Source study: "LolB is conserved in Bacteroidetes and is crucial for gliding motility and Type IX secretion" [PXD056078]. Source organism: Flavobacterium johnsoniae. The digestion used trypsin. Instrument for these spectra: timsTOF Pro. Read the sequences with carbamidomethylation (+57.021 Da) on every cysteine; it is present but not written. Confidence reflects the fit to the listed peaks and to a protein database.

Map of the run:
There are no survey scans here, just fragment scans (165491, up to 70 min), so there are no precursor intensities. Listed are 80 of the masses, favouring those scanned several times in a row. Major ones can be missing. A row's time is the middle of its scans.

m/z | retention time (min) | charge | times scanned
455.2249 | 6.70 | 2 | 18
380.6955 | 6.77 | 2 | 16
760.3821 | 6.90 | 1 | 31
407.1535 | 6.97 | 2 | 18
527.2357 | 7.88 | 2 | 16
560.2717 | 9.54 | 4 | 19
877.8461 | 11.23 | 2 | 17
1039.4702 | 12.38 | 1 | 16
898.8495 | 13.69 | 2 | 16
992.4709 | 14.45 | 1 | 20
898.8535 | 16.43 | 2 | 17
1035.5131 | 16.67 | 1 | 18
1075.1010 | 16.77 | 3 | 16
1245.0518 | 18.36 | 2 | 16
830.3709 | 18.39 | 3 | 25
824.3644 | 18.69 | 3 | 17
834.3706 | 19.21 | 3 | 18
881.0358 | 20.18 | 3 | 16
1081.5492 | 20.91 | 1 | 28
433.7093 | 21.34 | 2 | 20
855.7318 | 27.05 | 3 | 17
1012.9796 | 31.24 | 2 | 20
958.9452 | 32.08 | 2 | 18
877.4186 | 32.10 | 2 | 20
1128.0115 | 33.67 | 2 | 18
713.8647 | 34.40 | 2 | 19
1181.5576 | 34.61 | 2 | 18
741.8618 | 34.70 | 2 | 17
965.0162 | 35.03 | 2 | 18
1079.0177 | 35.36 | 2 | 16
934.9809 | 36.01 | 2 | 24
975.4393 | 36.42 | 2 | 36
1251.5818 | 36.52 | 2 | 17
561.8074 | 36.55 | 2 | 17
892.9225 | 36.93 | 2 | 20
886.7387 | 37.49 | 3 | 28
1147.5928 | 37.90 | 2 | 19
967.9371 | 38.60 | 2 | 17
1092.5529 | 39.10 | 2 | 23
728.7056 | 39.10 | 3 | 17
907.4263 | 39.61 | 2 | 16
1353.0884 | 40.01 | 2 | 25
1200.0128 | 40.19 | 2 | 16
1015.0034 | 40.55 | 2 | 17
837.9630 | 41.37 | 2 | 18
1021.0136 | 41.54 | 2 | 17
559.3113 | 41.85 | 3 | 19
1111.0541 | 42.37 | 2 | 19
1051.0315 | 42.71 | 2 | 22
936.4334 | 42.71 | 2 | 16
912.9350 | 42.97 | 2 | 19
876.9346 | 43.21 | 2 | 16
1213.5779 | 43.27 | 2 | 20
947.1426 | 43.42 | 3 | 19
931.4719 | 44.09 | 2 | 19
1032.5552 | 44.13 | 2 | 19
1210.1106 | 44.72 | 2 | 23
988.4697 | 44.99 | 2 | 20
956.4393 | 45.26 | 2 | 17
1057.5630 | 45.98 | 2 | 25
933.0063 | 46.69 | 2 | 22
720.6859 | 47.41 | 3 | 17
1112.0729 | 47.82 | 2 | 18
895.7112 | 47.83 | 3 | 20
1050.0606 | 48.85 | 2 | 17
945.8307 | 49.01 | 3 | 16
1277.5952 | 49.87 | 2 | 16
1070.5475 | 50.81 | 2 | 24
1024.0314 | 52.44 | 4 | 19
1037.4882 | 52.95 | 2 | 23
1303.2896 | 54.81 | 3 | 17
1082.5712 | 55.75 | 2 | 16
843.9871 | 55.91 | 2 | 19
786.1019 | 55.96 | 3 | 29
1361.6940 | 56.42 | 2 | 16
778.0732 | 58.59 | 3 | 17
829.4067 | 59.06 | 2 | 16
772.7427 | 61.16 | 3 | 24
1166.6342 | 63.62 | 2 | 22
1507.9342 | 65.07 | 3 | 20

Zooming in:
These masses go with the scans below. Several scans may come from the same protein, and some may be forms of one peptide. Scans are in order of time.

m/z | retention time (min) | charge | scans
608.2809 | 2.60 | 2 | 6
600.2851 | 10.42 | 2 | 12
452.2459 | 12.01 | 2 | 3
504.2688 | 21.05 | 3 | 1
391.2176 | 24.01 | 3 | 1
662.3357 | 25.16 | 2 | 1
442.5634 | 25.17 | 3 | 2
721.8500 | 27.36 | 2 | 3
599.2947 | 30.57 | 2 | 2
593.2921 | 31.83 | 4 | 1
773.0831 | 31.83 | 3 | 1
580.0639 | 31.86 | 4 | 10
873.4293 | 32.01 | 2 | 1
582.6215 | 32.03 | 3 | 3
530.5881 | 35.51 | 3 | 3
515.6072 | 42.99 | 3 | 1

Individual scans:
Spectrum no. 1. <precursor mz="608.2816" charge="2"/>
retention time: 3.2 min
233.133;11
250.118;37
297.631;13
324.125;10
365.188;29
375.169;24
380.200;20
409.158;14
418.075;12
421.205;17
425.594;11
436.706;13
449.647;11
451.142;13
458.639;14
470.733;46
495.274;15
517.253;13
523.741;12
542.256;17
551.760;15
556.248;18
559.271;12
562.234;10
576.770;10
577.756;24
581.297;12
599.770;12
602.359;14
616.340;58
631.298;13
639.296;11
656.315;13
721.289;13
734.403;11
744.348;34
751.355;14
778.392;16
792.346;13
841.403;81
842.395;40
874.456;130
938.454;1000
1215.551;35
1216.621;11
Labelled peaks:
365.19: y3
559.27: y5
744.35: y7
841.40: y8
421.21: y8++
938.45: y9
375.17: b3
495.27: y5-CH4SO
874.46: y9-CH4SO
639.30: b6-H2O
250.12: a2
599.77: parent-NH3++
517.25: int. PPGQH
First choice: NYPPGQHGM[+15.9949]AK (99%)
Protein: Small ribosomal subunit protein uS4 (rpsD, A5FN16)

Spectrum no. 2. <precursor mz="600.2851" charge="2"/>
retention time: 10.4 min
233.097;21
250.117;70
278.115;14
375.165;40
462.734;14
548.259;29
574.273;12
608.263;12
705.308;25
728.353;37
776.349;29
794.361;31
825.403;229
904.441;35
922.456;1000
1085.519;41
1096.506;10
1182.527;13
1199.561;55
Relative to scan 1, this peptide measures about 15.99 Da lighter. Recurring here: scan 1's b3. Moved by the same mass: that scan's y7 to 728.35, y8 to 825.40, y9 to 922.46.
Labelled peaks:
728.35: y7
825.40: y8
922.46: y9
1085.52: y10
278.12: b2
375.17: b3
794.36: b7
776.35: b7-H2O
250.12: a2
1199.56: parent
574.27: int. PPGQHG
608.26: int. PGQHGM
First choice: NYPPGQHGMAK (99%)
Protein: Small ribosomal subunit protein uS4 (rpsD, A5FN16)

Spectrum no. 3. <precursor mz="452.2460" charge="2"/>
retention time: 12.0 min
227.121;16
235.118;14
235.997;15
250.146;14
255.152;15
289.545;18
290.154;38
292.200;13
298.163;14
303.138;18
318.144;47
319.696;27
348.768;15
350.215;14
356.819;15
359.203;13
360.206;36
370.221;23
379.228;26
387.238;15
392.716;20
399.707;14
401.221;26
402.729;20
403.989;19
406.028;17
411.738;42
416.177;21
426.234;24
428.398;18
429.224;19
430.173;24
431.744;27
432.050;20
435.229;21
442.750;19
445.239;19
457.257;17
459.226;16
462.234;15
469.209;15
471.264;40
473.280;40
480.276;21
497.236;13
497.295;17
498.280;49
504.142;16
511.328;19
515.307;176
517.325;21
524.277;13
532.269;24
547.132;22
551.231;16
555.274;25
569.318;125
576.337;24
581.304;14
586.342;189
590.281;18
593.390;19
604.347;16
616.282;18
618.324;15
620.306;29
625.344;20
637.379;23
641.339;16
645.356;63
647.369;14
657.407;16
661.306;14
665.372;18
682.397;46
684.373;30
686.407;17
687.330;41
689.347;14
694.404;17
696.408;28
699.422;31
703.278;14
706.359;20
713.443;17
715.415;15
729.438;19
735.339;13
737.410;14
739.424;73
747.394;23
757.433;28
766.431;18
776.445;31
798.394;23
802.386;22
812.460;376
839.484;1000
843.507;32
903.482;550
Labelled peaks:
515.31: y4
586.34: y5
699.42: y6
350.22: y6++
318.14: b3
401.22: y3-NH3
497.30: y4-H2O
498.28: y4-NH3
569.32: y5-NH3
682.40: y6-NH3
739.42: y7-NH3
370.22: y7-NH3++
665.37: b7-CH4SO
290.15: a3
903.48: parent
First choice: M[+15.9949]GIAPSRR (90%)
Protein: Small ribosomal subunit protein uS4 (rpsD, A5FN16)

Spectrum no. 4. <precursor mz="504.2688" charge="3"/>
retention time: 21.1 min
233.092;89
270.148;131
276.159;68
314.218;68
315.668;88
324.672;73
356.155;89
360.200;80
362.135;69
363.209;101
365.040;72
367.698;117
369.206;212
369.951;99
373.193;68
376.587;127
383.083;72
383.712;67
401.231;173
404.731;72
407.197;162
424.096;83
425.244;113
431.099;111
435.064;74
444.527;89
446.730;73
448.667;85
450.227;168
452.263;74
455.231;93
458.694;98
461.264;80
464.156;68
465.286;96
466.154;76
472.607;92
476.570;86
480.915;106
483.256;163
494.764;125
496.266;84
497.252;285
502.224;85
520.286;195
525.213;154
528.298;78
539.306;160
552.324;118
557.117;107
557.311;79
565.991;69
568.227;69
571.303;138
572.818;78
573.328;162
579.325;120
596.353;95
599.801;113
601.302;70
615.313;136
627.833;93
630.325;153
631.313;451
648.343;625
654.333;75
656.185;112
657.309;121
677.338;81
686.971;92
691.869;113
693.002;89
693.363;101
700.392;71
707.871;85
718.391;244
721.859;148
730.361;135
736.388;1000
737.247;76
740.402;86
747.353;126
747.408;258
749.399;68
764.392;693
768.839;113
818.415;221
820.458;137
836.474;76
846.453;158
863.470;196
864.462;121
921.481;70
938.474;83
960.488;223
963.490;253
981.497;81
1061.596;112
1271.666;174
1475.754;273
Labelled peaks:
276.16: y2
407.20: y3
520.29: y4
648.34: y5
324.67: y5++
747.41: y6
981.50: y8
314.22: b3
693.36: b6
764.39: b7
863.47: b8
496.27: b9++
630.33: y5-H2O
631.31: y5-NH3
315.67: y5-H2O++
963.49: y8-H2O
654.33: y11-H2O++
718.39: y12-H2O++
747.35: b7-NH3
373.19: int. QLM
First choice: GKKSEYAVQLMEK (99%)
Protein: Small ribosomal subunit protein uS4 (rpsD, A5FN16)

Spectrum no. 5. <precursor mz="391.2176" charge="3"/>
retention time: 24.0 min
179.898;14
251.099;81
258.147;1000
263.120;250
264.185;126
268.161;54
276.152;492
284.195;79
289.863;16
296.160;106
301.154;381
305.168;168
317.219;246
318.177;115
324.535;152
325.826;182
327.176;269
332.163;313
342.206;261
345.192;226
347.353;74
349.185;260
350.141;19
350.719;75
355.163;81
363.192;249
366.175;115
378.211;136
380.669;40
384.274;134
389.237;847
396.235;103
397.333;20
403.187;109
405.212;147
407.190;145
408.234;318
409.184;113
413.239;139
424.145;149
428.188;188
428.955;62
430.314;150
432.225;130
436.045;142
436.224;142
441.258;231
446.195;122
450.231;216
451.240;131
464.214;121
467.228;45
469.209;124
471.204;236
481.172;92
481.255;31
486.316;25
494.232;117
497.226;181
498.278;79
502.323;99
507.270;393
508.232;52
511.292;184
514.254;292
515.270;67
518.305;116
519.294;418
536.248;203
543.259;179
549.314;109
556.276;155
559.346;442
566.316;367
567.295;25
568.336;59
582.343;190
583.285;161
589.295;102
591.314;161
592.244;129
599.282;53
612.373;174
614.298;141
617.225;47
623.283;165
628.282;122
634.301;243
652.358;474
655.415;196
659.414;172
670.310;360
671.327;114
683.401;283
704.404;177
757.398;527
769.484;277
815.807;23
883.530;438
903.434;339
Labelled peaks:
276.15: y2
389.24: y3
502.32: y4
559.35: y5
450.23: b4
670.31: b6
258.15: y2-H2O
704.40: y6-H2O
345.19: b3-H2O
432.23: b4-H2O
284.20: int. GIL
413.24: int. GILE
First choice: AKYSYGILEK (98%)
Protein: Small ribosomal subunit protein uS4 (rpsD, A5FN16)

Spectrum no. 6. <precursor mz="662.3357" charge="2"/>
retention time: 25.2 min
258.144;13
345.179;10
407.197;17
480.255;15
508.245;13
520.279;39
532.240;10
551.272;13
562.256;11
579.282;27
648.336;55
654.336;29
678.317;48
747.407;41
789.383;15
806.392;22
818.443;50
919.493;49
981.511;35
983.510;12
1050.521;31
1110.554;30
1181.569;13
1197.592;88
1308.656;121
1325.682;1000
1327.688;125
Labelled peaks:
258.14: y2
345.18: b3
508.25: b4
579.28: b5
806.39: b7
919.49: b8
562.26: b5-NH3
789.38: b7-NH3
First choice: KSEYAVQLM[+15.9949]E[-18.0106]K (30%)
Protein: Small ribosomal subunit protein uS4 (rpsD, A5FN16), if the peptide is right

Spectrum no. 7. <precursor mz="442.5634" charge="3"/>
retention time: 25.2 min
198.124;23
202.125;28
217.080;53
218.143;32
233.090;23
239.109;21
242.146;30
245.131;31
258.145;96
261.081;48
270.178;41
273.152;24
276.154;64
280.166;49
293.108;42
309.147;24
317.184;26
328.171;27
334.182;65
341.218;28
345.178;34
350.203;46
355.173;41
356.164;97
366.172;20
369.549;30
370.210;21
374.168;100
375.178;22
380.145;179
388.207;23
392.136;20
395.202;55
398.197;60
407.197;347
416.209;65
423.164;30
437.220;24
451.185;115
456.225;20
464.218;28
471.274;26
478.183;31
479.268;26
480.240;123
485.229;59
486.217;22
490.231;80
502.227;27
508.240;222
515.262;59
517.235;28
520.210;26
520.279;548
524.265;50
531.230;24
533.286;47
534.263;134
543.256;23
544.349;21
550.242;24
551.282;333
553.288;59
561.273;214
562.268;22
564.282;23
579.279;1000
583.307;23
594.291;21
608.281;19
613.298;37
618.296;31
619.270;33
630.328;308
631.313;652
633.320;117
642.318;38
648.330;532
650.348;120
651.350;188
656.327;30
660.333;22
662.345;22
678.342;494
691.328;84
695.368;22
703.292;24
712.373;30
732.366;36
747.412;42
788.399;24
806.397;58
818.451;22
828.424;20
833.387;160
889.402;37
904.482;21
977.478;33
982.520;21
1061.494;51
Relative to scan 4, this peptide measures about 185.12 Da lighter. The peaks in common include scan 4's y2, y3, y4, y5 and y6. Moved by the same mass: scan 4's b6 to 508.24 (b4 here), b7 to 579.28 (b5 here), b8 to 678.34 (b6 here).
Labelled peaks:
276.15: y2
407.20: y3
520.28: y4
648.33: y5
747.41: y6
818.45: y7
345.18: b3
508.24: b4
579.28: b5
678.34: b6
806.40: b7
258.15: y2-H2O
630.33: y5-H2O
631.31: y5-NH3
198.12: b2-H2O
490.23: b4-H2O
561.27: b5-H2O
660.33: b6-H2O
788.40: b7-H2O
317.18: a3
551.28: a5
650.35: a6
217.08: int. SE
245.13: int. LM
341.22: int. VQL
380.15: int. SEY
451.19: int. SEYA
First choice: KSEYAVQLMEK (99%)
Protein: Small ribosomal subunit protein uS4 (rpsD, A5FN16)

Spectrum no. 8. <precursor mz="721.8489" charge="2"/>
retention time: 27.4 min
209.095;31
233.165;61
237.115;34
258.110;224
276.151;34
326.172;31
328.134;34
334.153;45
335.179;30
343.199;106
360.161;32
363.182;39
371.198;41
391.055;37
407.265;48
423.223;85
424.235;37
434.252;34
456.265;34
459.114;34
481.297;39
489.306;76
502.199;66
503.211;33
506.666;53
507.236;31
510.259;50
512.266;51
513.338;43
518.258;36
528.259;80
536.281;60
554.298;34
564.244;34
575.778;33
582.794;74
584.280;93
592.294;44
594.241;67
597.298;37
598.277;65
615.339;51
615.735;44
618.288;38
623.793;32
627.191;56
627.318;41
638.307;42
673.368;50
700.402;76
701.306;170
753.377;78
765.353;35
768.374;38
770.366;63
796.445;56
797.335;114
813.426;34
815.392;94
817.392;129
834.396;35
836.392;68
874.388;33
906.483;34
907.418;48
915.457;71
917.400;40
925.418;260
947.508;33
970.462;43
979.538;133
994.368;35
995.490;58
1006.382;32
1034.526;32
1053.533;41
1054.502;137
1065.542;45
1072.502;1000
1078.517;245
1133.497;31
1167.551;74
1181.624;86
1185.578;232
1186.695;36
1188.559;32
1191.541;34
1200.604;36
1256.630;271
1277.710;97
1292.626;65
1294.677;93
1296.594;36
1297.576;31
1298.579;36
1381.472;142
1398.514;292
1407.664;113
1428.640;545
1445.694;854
Labelled peaks:
276.15: y2
423.22: y3
510.26: y4
753.38: y6
925.42: y8
1072.50: y9
1185.58: y10
1256.63: y11
258.11: b3
371.20: b4
518.26: b5
1167.55: b11
584.28: b11++
1296.59: b12
907.42: y8-H2O
1054.50: y9-H2O
343.20: a4
First choice: GEAIFGDDKSFEK (99%)
Protein: Small ribosomal subunit protein uS4 (rpsD, A5FN16)

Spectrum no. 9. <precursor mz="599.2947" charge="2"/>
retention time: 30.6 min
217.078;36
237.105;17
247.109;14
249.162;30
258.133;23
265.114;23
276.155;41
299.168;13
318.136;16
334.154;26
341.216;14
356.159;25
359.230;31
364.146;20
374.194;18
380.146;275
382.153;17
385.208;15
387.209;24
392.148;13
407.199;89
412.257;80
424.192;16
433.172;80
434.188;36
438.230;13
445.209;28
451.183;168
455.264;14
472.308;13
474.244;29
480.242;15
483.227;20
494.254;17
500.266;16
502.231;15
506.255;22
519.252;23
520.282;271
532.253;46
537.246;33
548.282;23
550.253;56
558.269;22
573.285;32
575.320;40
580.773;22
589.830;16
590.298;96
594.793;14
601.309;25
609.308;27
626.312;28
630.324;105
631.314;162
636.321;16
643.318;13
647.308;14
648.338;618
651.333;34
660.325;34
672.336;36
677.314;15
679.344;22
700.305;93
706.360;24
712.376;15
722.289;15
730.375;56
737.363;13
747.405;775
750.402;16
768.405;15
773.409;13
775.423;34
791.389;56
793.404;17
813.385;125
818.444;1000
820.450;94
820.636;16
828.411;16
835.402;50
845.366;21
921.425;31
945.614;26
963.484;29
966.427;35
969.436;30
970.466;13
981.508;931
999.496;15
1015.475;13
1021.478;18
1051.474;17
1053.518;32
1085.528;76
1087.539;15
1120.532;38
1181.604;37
Compared with scan 7, this peptide measures about 128.09 Da lighter. Recurring here: that scan's y2, y3, y4, y5, y6 and y7. Shifted by that mass: scan 7's b3 to 217.08 (b2 here), b4 to 380.15 (b3 here), b5 to 451.18 (b4 here), b6 to 550.25 (b5 here).
Labelled peaks:
276.16: y2
407.20: y3
520.28: y4
648.34: y5
747.41: y6
818.44: y7
981.51: y8
217.08: b2
380.15: b3
451.18: b4
550.25: b5
791.39: b7
1051.47: b9
630.32: y5-H2O
631.31: y5-NH3
730.38: y6-NH3
963.48: y8-H2O
433.17: b4-H2O
590.30: parent-H2O++
341.22: int. VQL
412.26: int. AVQL
502.23: int. QLME
First choice: SEYAVQLMEK (99%)
Protein: Small ribosomal subunit protein uS4 (rpsD, A5FN16)

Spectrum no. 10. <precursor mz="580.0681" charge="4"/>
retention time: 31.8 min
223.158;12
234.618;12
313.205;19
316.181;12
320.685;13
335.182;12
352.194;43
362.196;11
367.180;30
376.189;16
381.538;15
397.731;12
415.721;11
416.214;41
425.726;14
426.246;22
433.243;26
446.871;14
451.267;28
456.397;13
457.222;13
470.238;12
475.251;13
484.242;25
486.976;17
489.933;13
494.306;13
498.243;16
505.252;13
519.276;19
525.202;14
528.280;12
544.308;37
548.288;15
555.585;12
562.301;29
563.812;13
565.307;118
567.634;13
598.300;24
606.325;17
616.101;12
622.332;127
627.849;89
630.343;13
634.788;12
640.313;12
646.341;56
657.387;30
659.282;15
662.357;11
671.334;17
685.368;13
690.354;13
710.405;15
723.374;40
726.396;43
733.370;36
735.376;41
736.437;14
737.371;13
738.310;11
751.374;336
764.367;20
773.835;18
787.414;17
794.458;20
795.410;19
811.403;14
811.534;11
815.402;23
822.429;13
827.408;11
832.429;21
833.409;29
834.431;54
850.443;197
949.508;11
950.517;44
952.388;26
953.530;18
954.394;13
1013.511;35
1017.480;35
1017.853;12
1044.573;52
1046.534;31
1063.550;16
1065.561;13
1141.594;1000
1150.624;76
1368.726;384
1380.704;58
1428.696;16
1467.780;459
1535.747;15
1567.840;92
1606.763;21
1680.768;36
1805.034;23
Labelled peaks:
416.21: y4
544.31: y5
657.39: y6
794.46: y7
397.73: y7++
1141.59: y10
627.85: y11++
1368.73: y12
1467.78: y13
489.93: y13+++
352.19: b3
451.27: b4
565.31: b5
622.33: b6
751.37: b7
376.19: b7++
850.44: b8
425.73: b8++
949.51: b9
475.25: b9++
1063.55: b10
320.69: y6-NH3++
562.30: y10-H2O++
548.29: b5-NH3
733.37: b7-H2O
367.18: b7-H2O++
832.43: b8-H2O
833.41: b8-NH3
1046.53: b10-NH3
223.16: a2
723.37: a7
598.30: int. PSYHL
726.40: int. PSYHLK
First choice: HITVNGEVVNIPSYHLKPGDK (99%)
Protein: Small ribosomal subunit protein uS4 (rpsD, A5FN16)

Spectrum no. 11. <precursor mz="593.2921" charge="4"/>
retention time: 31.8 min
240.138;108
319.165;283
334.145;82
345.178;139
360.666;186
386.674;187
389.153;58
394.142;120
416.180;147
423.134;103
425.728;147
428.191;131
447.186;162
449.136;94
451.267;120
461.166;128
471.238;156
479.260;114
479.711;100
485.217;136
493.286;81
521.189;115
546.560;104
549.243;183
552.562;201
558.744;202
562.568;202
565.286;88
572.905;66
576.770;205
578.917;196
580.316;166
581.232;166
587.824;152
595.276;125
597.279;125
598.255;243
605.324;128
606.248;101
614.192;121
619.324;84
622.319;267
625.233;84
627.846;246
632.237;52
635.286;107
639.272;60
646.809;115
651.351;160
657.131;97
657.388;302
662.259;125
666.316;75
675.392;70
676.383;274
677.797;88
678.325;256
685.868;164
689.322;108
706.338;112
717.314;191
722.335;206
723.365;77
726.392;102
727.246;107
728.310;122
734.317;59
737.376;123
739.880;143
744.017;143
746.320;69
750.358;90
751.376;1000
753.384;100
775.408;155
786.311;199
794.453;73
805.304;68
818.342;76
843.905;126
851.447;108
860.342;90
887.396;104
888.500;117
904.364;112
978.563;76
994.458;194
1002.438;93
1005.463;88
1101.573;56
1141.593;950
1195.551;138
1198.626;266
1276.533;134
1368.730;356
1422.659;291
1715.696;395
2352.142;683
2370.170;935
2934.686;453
Labelled peaks: nothing assigned
First choice: no confident match

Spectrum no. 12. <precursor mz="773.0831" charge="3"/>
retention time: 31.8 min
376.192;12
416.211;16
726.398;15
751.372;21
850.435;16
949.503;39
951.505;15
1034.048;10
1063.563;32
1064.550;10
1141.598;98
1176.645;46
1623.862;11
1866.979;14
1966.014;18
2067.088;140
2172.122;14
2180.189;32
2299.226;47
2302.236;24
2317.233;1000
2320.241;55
The same neutral mass as scan 10, at another charge and at about the same time. The peaks in common include scan 10's b7, b7++, b8, b9, b10, y4 and y10.
Labelled peaks:
416.21: y4
1141.60: y10
1866.98: y17
1966.01: y18
2067.09: y19
1034.05: y19++
2180.19: y20
751.37: b7
376.19: b7++
850.44: b8
949.50: b9
1063.56: b10
1176.65: b11
951.51: b17++
2317.23: parent
726.40: int. PSYHLK
First choice: HITVNGEVVNIPSYHLKPGDK (99%)
Protein: Small ribosomal subunit protein uS4 (rpsD, A5FN16)

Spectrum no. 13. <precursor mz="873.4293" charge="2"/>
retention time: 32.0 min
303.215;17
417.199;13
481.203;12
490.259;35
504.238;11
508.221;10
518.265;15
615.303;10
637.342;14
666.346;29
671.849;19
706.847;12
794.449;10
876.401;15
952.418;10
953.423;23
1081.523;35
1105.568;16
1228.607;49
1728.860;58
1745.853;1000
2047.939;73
Labelled peaks:
303.22: y2
666.35: y5
794.45: y6
1081.52: y9
1228.61: y10
518.27: b5
952.42: b9
504.24: y8-NH3++
1745.85: parent
First choice: FGEAIFGDDKSFEKR (90%)
Protein: Small ribosomal subunit protein uS4 (rpsD, A5FN16)

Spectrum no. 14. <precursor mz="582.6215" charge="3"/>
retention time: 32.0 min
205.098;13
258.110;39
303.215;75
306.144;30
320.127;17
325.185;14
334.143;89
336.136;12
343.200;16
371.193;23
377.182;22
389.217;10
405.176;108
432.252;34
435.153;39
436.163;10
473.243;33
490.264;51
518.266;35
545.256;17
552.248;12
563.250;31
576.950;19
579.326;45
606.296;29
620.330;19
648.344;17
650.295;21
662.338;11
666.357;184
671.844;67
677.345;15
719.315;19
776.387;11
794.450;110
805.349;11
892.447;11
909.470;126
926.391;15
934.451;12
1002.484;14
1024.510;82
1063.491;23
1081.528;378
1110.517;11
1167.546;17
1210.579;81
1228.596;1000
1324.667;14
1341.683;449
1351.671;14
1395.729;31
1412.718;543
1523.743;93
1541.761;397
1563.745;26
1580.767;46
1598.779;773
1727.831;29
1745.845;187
The same neutral mass as scan 13, in a different charge state and at about the same time. The peaks in common include that scan's b5, y2, y5, y6, y9 and y10.
Labelled peaks:
303.22: y2
432.25: y3
579.33: y4
666.36: y5
794.45: y6
909.47: y7
1024.51: y8
1081.53: y9
1228.60: y10
1341.68: y11
1412.72: y12
1541.76: y13
1598.78: y14
205.10: b2
334.14: b3
405.18: b4
518.27: b5
1167.55: b11
648.34: y5-H2O
389.22: y6-NH3++
892.45: y7-NH3
1210.58: y10-H2O
606.30: y10-NH3++
1324.67: y11-NH3
662.34: y11-H2O++
1523.74: y13-H2O
1580.77: y14-H2O
1063.49: b10-NH3
306.14: a3
377.18: a4
490.26: a5
576.95: parent-NH3+++
1745.85: parent
258.11: int. GEA
320.13: int. FGD
371.19: int. GEAI
435.15: int. FGDD
First choice: FGEAIFGDDKSFEKR (99%)
Protein: Small ribosomal subunit protein uS4 (rpsD, A5FN16)

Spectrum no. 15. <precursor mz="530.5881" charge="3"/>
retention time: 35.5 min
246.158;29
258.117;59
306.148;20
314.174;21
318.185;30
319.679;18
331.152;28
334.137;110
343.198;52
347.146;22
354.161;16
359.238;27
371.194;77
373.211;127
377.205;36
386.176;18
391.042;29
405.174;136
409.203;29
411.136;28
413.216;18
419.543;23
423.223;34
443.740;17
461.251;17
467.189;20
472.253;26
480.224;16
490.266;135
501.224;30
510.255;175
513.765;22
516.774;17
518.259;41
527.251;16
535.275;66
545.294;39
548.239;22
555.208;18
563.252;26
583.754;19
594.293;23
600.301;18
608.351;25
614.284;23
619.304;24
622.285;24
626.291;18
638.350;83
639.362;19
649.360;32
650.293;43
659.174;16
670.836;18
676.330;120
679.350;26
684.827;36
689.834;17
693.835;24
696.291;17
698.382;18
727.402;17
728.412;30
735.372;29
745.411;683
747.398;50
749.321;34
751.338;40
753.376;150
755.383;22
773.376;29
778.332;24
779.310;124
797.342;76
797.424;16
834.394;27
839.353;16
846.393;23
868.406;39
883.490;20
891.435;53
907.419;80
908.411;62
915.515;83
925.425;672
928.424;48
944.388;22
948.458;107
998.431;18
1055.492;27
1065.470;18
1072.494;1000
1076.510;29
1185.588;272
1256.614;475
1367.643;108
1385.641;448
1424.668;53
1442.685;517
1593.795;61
Compared with scan 8, this peptide measures about 147.06 Da heavier. The peaks in common include scan 8's y3, y4, y6, y8, y9 and y11. Shifted by that mass: that scan's b3 to 405.17 (b4 here), b4 to 518.26 (b5 here).
Labelled peaks:
423.22: y3
510.26: y4
638.35: y5
319.68: y5++
753.38: y6
868.41: y7
925.43: y8
1072.49: y9
1256.61: y11
419.54: y11+++
1442.69: y13
334.14: b3
405.17: b4
518.26: b5
735.37: y6-H2O
907.42: y8-H2O
1367.64: y12-H2O
1424.67: y13-H2O
306.15: a3
490.27: a5
371.19: int. GEAI
First choice: FGEAIFGDDKSFEK (99%)
Protein: Small ribosomal subunit protein uS4 (rpsD, A5FN16)

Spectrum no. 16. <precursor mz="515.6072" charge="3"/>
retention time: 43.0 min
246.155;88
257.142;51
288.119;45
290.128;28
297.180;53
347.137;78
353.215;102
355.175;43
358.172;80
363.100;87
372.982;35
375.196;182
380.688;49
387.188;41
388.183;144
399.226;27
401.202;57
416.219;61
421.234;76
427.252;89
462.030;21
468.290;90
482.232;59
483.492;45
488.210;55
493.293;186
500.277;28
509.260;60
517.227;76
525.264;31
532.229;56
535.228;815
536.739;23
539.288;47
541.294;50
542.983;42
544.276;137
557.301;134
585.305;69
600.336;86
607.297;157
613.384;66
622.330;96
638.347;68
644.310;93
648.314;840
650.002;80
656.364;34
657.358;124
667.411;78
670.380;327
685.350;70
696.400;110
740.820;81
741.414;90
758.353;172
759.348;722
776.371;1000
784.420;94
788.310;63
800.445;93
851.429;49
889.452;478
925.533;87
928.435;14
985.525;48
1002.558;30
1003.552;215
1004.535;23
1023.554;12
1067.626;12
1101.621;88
Labelled peaks:
246.16: y2
375.20: y3
535.23: y4
648.31: y5
776.37: y6
889.45: y7
1002.56: y8
1101.62: y9
656.36: b7
358.17: y3-NH3
517.23: y4-H2O
758.35: y6-H2O
759.35: y6-NH3
985.53: y8-NH3
525.26: b6-H2O
638.35: b7-H2O
288.12: int. TGE
387.19: int. VTGE
399.23: int. GEVL
First choice: GVTGEVLLQLCEAR (99%)
Protein: Small ribosomal subunit protein uS4 (rpsD, A5FN16)

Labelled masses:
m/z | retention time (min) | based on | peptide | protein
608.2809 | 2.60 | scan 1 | NYPPGQHGM[+15.9949]AK | rpsD
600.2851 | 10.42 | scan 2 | NYPPGQHGMAK | rpsD
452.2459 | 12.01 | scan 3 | M[+15.9949]GIAPSRR | rpsD
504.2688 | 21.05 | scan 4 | GKKSEYAVQLMEK | rpsD
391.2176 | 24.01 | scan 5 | AKYSYGILEK | rpsD
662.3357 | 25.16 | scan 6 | KSEYAVQLM[+15.9949]E[-18.0106]K (only a guess) | rpsD, if the peptide is right
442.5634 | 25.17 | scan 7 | KSEYAVQLMEK | rpsD
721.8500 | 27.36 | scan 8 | GEAIFGDDKSFEK | rpsD
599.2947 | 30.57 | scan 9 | SEYAVQLMEK | rpsD
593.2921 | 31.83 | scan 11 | unlabelled | -
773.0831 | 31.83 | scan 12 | HITVNGEVVNIPSYHLKPGDK | rpsD
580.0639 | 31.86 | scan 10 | HITVNGEVVNIPSYHLKPGDK | rpsD
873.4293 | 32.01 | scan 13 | FGEAIFGDDKSFEKR | rpsD
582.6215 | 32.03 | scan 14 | FGEAIFGDDKSFEKR | rpsD
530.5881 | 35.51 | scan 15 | FGEAIFGDDKSFEK | rpsD
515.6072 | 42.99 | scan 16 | GVTGEVLLQLCEAR | rpsD

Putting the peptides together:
- Scans 1, 2, 3, 4, 5, 7, 8, 9, 10, 12, 13, 14, 15 and 16: 11 peptides of Small ribosomal subunit protein uS4 (rpsD, A5FN16). These scans cover residues 15-40, 43-55, 58-67, 81-94, 102-109 and 119-139 of its 201 residues. Scan 6 may belong here too.